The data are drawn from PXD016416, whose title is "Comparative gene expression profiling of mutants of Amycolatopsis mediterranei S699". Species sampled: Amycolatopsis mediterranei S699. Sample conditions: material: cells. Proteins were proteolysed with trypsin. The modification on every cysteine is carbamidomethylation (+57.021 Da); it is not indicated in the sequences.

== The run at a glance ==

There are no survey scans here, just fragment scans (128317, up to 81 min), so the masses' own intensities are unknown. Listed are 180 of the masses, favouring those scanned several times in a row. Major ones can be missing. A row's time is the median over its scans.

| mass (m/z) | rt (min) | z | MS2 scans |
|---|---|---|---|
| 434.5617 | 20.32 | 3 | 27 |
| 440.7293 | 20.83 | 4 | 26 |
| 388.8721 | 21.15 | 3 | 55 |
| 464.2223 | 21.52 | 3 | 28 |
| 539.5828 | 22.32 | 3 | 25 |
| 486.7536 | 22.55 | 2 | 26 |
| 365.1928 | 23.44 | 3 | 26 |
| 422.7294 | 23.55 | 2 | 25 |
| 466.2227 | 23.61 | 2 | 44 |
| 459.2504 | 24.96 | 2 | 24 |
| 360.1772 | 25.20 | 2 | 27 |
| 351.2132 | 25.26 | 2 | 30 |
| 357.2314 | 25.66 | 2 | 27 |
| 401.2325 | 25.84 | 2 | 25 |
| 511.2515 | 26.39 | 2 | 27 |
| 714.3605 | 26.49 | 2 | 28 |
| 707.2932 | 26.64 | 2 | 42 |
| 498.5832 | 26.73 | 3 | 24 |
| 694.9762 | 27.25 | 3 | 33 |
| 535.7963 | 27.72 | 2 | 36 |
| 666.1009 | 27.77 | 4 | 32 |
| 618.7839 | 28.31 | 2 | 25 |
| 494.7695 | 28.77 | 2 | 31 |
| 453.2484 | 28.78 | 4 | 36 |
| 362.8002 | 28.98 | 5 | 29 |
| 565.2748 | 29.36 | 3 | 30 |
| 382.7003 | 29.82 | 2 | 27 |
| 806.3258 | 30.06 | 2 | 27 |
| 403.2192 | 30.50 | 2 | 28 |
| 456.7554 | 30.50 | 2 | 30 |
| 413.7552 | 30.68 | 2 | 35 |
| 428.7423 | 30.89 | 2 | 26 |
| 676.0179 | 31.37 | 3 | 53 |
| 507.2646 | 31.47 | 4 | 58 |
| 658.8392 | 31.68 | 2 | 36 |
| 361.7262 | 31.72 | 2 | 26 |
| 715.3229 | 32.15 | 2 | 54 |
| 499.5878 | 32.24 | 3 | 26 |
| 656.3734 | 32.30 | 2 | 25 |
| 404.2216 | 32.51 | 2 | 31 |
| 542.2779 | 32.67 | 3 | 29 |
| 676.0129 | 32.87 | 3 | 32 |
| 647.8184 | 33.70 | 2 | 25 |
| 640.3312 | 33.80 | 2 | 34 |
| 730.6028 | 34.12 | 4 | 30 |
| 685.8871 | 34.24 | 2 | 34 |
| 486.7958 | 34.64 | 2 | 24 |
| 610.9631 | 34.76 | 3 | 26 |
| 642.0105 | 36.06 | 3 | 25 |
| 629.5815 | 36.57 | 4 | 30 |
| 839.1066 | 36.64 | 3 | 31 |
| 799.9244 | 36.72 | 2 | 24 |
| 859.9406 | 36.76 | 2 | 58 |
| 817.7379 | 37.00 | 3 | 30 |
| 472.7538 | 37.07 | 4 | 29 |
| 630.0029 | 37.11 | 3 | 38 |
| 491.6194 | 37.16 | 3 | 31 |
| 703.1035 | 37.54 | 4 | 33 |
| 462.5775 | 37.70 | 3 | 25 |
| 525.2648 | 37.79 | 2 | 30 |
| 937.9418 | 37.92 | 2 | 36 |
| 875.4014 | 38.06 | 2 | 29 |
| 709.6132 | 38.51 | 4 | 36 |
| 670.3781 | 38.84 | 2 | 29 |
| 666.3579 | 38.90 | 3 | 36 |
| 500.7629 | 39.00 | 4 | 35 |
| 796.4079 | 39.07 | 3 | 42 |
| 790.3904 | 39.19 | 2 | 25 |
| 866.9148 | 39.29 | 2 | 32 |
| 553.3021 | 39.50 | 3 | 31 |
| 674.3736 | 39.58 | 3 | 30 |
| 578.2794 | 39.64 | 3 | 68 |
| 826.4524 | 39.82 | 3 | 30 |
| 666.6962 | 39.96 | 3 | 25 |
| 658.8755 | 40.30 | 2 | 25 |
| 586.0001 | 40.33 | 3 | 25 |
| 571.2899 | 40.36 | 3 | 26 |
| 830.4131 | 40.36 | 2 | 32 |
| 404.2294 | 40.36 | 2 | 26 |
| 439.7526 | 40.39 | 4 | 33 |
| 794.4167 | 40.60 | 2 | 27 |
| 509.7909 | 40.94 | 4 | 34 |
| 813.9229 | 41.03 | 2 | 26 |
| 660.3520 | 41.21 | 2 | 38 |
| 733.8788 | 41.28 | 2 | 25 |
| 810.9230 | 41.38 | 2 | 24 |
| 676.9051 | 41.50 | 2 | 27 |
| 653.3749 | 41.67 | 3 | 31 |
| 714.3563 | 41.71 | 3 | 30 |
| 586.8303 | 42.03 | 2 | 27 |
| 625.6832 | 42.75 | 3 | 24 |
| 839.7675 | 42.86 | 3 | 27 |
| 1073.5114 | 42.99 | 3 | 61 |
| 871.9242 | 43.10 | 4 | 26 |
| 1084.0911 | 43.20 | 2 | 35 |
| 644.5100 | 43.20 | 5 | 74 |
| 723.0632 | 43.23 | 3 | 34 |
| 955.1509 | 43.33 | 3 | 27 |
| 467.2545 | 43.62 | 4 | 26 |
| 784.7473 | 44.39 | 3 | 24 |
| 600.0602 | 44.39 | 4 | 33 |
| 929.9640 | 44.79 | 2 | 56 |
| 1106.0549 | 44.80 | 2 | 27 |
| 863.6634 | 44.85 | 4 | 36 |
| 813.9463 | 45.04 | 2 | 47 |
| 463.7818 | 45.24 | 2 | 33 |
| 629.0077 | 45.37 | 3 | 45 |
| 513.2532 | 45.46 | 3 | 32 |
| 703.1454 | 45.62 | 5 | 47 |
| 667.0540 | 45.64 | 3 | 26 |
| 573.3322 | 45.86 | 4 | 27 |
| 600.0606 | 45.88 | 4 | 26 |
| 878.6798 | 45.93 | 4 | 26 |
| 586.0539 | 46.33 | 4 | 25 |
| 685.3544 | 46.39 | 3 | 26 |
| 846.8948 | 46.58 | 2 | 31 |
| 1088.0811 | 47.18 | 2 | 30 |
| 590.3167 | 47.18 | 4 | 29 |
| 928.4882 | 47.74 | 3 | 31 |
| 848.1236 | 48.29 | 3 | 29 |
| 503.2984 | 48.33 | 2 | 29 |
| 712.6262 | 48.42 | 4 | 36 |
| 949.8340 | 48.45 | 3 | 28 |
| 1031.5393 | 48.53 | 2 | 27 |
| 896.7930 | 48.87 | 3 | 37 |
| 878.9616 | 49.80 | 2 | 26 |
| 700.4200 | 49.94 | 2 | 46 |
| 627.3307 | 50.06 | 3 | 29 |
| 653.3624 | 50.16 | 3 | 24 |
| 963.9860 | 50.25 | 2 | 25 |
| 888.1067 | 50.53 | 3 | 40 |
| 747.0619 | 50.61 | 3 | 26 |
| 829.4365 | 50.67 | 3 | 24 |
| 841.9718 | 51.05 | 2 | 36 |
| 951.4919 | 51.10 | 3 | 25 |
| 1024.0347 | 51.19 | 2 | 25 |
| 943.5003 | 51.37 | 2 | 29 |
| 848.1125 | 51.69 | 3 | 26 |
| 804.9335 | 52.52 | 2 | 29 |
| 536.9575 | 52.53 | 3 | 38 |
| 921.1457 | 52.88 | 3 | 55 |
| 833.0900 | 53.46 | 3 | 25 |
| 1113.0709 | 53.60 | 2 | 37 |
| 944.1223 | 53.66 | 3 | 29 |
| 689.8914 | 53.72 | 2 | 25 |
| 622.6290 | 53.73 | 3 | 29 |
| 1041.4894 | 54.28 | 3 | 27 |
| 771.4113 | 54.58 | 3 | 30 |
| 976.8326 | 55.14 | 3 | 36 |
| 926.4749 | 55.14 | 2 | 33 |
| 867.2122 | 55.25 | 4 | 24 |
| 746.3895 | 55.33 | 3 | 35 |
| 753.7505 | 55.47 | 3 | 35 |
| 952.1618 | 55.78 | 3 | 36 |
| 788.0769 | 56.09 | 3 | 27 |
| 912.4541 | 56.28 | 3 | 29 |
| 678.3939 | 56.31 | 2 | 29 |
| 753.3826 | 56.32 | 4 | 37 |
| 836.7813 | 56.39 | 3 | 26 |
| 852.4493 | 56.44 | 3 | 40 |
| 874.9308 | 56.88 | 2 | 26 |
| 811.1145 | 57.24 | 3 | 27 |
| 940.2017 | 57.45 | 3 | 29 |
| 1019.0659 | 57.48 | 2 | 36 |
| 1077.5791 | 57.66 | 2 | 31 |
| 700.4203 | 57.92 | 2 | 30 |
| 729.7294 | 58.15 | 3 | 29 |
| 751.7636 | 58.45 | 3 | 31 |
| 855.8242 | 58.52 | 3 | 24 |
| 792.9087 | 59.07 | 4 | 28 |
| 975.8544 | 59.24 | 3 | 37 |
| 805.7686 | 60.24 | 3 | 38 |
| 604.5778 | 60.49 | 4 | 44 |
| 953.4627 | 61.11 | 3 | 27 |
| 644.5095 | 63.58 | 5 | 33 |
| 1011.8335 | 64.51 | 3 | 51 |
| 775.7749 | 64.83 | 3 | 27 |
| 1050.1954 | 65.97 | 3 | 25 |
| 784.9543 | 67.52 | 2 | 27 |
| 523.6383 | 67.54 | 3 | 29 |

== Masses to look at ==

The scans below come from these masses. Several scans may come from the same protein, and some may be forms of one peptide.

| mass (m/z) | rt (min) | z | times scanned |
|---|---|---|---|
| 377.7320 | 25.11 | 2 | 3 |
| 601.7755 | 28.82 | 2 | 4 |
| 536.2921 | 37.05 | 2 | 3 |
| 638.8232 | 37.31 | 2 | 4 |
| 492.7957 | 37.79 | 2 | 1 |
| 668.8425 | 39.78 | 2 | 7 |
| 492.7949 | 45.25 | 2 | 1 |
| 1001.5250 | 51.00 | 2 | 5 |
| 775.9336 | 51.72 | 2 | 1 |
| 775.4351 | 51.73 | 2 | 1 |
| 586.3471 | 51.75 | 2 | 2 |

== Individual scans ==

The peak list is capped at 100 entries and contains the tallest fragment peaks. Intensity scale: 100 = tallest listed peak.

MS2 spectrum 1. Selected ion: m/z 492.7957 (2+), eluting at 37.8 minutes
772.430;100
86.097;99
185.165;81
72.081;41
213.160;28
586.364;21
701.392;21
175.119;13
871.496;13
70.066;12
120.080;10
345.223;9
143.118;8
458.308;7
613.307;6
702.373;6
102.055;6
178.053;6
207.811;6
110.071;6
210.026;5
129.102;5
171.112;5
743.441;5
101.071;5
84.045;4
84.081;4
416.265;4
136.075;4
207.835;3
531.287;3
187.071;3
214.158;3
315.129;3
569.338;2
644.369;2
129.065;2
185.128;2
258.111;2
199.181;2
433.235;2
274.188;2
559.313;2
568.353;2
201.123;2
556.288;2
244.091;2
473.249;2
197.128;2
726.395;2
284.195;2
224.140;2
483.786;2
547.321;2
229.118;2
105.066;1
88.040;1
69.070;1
What each peak is:
72.081	Imm-V
84.045	Imm-Q-NH3
86.097	Imm-L/I
88.040	Imm-D
101.071	Imm-Q
143.118	internal VA-CO
171.112	internal VA
175.119	y1+
185.165	a2+
187.071	internal AD
213.160	b2+
244.091	internal DQ
284.195	b3+
315.129	internal ADQ
345.223	y3+
458.308	y4+
483.786	p-H2O++
569.338	y5-NH3+
586.364	y5+
701.392	y6+
772.430	y7+
871.496	y8+
ID: LVADQLGIR - 99%
Protein: HSP90 family heat shock protein (RAM_43550, A0A9R0P6K6)

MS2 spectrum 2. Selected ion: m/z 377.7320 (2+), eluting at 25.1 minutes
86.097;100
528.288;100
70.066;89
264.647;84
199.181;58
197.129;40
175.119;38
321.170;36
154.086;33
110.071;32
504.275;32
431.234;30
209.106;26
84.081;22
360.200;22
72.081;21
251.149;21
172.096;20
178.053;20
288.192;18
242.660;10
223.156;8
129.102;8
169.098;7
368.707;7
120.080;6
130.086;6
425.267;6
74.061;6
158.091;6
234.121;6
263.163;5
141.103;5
What each peak is:
70.066	Imm-P
86.097	Imm-L/I
141.103	internal PA-CO
158.091	y1-NH3+
169.098	internal PA
175.119	y1+
199.181	a2+
264.647	y5++
360.200	y3+
431.234	y4+
528.288	y5+
ID: LLPAGQR - 75%; another sequence or form - 25%
Protein: HSP90 family heat shock protein (RAM_43550, A0A9R0P6K6), if the peptide is right

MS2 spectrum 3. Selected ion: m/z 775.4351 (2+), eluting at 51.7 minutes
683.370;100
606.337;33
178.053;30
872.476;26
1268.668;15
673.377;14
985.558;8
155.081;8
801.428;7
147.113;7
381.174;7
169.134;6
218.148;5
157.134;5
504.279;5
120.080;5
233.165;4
What each peak is:
147.113	y1+
155.081	internal PG
157.134	a2+
218.148	y2+
381.174	internal PGPE
606.337	y12++
673.377	y7+
683.370	y14++
801.428	y8+
872.476	y9+
985.558	y10+
1268.668	y13+
ID: ALPGPELAQALEAAAK - 99%
Protein: HSP90 family heat shock protein (RAM_43550, A0A9R0P6K6)

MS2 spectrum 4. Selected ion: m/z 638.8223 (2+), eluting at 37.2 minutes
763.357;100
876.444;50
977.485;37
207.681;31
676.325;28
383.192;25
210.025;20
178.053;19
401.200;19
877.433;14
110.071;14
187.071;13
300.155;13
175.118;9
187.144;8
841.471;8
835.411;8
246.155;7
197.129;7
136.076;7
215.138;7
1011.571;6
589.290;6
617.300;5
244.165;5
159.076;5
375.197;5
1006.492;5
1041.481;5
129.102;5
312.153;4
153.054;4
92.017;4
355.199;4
What each peak is:
159.076	a2+
175.118	y1+
187.071	b2+
187.144	internal LT-CO
197.129	internal LT-H2O
215.138	internal LT
246.155	y2+
300.155	b3+
375.197	y3+
383.192	b4-H2O+
401.200	b4+
589.290	y5+
676.325	y6+
763.357	y7+
876.444	y8+
977.485	y9+
ID: ADLTLSSVDEAR - 99%
Protein: HSP90 family heat shock protein (RAM_43550, A0A9R0P6K6)

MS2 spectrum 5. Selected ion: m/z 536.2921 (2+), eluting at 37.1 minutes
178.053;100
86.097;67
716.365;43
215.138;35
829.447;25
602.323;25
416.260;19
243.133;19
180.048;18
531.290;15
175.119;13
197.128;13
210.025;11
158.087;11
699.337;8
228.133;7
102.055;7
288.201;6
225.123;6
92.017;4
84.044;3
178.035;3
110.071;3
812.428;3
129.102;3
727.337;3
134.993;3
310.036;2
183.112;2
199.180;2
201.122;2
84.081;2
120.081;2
What each peak is:
84.044	Imm-E-H2O
86.097	Imm-L/I
102.055	a1+
175.119	y1+
215.138	a2+
225.123	b2-H2O+
228.133	internal LN
243.133	b2+
288.201	y2+
416.260	y3+
531.290	y4+
602.323	y5+
699.337	y6-NH3+
716.365	y6+
812.428	y7-NH3+
829.447	y7+
ID: ELLNADQLR - 99%
Protein: HSP90 family heat shock protein (RAM_43550, A0A9R0P6K6)

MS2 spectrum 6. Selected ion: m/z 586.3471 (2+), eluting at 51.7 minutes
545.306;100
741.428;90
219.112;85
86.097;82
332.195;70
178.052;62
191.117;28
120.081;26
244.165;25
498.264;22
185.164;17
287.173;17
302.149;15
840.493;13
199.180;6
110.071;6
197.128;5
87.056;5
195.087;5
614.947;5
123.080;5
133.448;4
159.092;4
What each peak is:
86.097	Imm-L/I
120.081	Imm-F
191.117	a2+
197.128	internal VP
219.112	b2+
244.165	y2+
302.149	internal PGF
332.195	b3+
545.306	y5+
741.428	y7+
840.493	y8+
ID: FALVPVPGFPK - 99%
Protein: HSP90 family heat shock protein (RAM_43550, A0A9R0P6K6)

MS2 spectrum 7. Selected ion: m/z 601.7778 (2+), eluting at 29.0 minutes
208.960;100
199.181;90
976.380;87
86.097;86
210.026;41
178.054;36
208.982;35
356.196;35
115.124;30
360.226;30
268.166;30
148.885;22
What each peak is:
86.097	Imm-L/I
199.181	a2+
976.380	y9+
ID: LIADCGDDAPR - 50%; another sequence or form - 50%
Protein: HSP90 family heat shock protein (RAM_43550, A0A9R0P6K6), if the peptide is right

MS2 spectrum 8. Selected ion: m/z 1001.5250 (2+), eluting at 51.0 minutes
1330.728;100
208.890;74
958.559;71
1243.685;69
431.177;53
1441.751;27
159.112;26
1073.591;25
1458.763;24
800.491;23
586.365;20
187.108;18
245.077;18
What each peak is:
159.112	a2+
187.108	b2+
245.077	internal ED
431.177	b4+
586.365	y6+
800.491	y8+
958.559	y10+
1073.591	y11+
1243.685	y13+
1330.728	y14+
1441.751	y15-NH3+
1458.763	y15+
ID: SVEDIQSGLDGTTLAGAVLR - 90%
Protein: HSP90 family heat shock protein (RAM_43550, A0A9R0P6K6)

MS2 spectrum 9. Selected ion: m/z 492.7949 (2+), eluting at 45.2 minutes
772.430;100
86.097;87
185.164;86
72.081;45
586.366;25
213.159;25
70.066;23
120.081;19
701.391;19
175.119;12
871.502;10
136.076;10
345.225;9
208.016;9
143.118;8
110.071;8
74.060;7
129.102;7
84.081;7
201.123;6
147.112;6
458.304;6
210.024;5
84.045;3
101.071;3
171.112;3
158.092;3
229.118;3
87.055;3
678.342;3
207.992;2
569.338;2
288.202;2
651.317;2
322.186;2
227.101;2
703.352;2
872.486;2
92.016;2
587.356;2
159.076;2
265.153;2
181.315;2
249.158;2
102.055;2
Same precursor as scan 1, but 7 min later. Shared peaks include that scan's b2+, y1+, y3+, y4+, y5+, y6+, y7+ and y8+.
What each peak is:
72.081	Imm-V
84.045	Imm-Q-NH3
86.097	Imm-L/I
101.071	Imm-Q
143.118	internal VA-CO
158.092	y1-NH3+
171.112	internal VA
175.119	y1+
185.164	a2+
213.159	b2+
288.202	y2+
345.225	y3+
458.304	y4+
569.338	y5-NH3+
586.366	y5+
701.391	y6+
772.430	y7+
871.502	y8+
ID: LVADQLGIR - 99%
Protein: HSP90 family heat shock protein (RAM_43550, A0A9R0P6K6)

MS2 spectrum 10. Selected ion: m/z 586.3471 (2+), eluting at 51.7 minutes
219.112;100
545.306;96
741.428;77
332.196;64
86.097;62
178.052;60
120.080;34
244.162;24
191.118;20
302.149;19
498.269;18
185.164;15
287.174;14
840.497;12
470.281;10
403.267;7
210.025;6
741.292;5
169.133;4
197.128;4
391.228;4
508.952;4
The same precursor as scan 6 and at about the same time. Recurring here: that scan's b2+, b3+, y2+, y5+, y7+ and y8+.
What each peak is:
86.097	Imm-L/I
120.080	Imm-F
169.133	internal VP-CO
191.118	a2+
197.128	internal VP
219.112	b2+
244.162	y2+
302.149	internal PGF
332.196	b3+
391.228	y3+
498.269	internal PVPGF
545.306	y5+
741.428	y7+
840.497	y8+
ID: FALVPVPGFPK - 99%
Protein: HSP90 family heat shock protein (RAM_43550, A0A9R0P6K6)

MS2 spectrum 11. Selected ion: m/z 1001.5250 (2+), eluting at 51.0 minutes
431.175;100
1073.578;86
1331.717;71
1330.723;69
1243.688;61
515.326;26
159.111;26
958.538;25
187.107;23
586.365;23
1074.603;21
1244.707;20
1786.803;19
The same precursor as scan 8 and at about the same time. The peaks in common include scan 8's b2+, b4+, y6+, y11+, y13+ and y14+.
What each peak is:
159.111	a2+
187.107	b2+
431.175	b4+
515.326	y5+
586.365	y6+
1073.578	y11+
1243.688	y13+
1330.723	y14+
1331.717	y14+ isotope
ID: SVEDIQSGLDGTTLAGAVLR - 90%
Protein: HSP90 family heat shock protein (RAM_43550, A0A9R0P6K6)

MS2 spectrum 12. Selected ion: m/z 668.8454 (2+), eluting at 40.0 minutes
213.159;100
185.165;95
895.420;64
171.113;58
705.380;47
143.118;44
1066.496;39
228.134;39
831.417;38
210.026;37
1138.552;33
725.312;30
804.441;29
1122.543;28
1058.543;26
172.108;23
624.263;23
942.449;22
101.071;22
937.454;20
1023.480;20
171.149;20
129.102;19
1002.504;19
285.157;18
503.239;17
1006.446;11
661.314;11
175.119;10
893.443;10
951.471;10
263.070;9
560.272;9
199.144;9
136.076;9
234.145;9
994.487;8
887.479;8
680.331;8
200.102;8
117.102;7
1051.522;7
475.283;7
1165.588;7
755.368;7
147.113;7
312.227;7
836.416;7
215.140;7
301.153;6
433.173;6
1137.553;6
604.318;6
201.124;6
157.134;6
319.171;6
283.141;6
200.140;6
What each peak is:
171.149	a2+
175.119	y1+
199.144	b2+
680.331	y6+
836.416	y8+
893.443	y9+
994.487	y10+
1051.522	y11+
1138.552	y12+
ID: VVSGTGGVAFSAER - 90%; VAVDM[Oxidation]VTELQSK isolated at M+1 - 5%
Protein: HSP90 family heat shock protein (RAM_43550, A0A9R0P6K6)
Likely also present: VIVQGLTGSEGM[Oxidation]K (2+), giving y1+ 147.113, b2+ 213.159, b3+ 312.227, y6+ 624.263, y7+ 725.312, y9+ 895.420, y10+ 1023.480, y11+ 1122.543

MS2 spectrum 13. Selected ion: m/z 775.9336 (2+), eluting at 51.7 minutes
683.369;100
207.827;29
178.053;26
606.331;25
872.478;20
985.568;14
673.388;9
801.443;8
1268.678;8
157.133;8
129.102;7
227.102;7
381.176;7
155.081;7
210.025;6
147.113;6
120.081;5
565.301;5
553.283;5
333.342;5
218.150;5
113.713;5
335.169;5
What each peak is:
129.102	y1-H2O+
147.113	y1+
155.081	internal PG
157.133	a2+
218.150	y2+
227.102	internal PE
381.176	internal PGPE
565.301	b6+
606.331	y12++
673.388	y7+
683.369	y14++
801.443	y8+
872.478	y9+
985.568	y10+
1268.678	y13+
ID: ALPGPELAQALEAAAK isolated at M+1 - 99%
Protein: HSP90 family heat shock protein (RAM_43550, A0A9R0P6K6)

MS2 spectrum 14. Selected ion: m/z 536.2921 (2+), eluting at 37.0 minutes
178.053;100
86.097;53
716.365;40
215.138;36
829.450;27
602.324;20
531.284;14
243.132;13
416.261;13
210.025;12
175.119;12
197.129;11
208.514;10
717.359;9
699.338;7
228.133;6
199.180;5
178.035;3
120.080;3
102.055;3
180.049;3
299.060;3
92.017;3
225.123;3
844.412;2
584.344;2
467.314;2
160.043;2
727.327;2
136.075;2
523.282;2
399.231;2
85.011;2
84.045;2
The same precursor as scan 5 and at about the same time. The peaks in common include that scan's b2+, y1+, y3+, y4+, y5+, y6+ and y7+.
What each peak is:
84.045	Imm-E-H2O
86.097	Imm-L/I
102.055	a1+
175.119	y1+
215.138	a2+
225.123	b2-H2O+
228.133	internal LN
243.132	b2+
399.231	y3-NH3+
416.261	y3+
523.282	b5-H2O+
531.284	y4+
602.324	y5+
699.338	y6-NH3+
716.365	y6+
829.450	y7+
ID: ELLNADQLR - 99%
Protein: HSP90 family heat shock protein (RAM_43550, A0A9R0P6K6)

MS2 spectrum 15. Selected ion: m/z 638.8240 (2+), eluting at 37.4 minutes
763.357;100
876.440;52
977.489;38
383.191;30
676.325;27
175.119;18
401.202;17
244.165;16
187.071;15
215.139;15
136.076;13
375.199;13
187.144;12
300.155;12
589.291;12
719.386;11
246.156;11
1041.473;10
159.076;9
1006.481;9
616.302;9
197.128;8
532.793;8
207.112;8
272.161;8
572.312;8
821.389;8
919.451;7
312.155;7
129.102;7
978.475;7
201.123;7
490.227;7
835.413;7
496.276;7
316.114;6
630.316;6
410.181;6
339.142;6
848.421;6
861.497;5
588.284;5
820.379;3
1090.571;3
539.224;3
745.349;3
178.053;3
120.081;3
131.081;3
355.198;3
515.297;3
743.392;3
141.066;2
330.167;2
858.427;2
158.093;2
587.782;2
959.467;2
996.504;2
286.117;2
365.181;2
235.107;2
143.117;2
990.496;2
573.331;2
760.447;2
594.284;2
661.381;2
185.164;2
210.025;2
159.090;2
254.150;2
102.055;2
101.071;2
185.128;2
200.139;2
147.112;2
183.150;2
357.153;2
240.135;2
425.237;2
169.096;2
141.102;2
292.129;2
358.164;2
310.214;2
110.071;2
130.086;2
The same precursor as scan 4 and at about the same time. The peaks in common include scan 4's y1+, y2+, y3+, y5+, y6+, y7+, y8+ and y9+.
What each peak is:
102.055	Imm-E
158.093	y1-NH3+
159.076	a2+
175.119	y1+
187.071	b2+
187.144	internal LT-CO
197.128	internal LT-H2O
201.123	internal LS
215.139	internal LT
246.156	y2+
272.161	a3+
300.155	b3+
312.155	internal DLT-H2O
316.114	internal DEA
330.167	internal DLT
375.199	y3+
383.191	b4-H2O+
401.202	b4+
490.227	y4+
496.276	b5-H2O+
589.291	y5+
676.325	y6+
745.349	y7-H2O+
763.357	y7+
858.427	y8-H2O+
876.440	y8+
977.489	y9+
1090.571	y10+
ID: ADLTLSSVDEAR - 99%
Protein: HSP90 family heat shock protein (RAM_43550, A0A9R0P6K6)

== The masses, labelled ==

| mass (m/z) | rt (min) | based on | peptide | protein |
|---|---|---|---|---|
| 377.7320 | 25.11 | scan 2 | LLPAGQR (uncertain) | HSP90 family heat shock protein (A0A9R0P6K6), if the peptide is right |
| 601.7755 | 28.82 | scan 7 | LIADCGDDAPR (only a guess) | HSP90 family heat shock protein (A0A9R0P6K6), if the peptide is right |
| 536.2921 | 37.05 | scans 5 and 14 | ELLNADQLR | HSP90 family heat shock protein (A0A9R0P6K6) |
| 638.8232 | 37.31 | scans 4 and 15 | ADLTLSSVDEAR | HSP90 family heat shock protein (A0A9R0P6K6) |
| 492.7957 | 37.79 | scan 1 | LVADQLGIR | HSP90 family heat shock protein (A0A9R0P6K6) |
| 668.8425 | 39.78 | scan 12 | VVSGTGGVAFSAER | HSP90 family heat shock protein (A0A9R0P6K6) |
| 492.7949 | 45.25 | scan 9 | LVADQLGIR | HSP90 family heat shock protein (A0A9R0P6K6) |
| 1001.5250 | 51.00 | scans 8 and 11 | SVEDIQSGLDGTTLAGAVLR | HSP90 family heat shock protein (A0A9R0P6K6) |
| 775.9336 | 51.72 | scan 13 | ALPGPELAQALEAAAK isolated at M+1 | HSP90 family heat shock protein (A0A9R0P6K6) |
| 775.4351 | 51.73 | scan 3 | ALPGPELAQALEAAAK | HSP90 family heat shock protein (A0A9R0P6K6) |
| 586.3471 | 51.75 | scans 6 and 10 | FALVPVPGFPK | HSP90 family heat shock protein (A0A9R0P6K6) |

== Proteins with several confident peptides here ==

- Scans 1, 3, 4, 5, 6, 8, 9, 10, 11, 12, 13, 14 and 15: 7 peptides of HSP90 family heat shock protein (RAM_43550, A0A9R0P6K6). These scans cover residues 130-143, 292-307, 322-332, 507-515, 521-540, 736-747 and 856-864 of its 935 residues. Scans 2 and 7 may belong here too.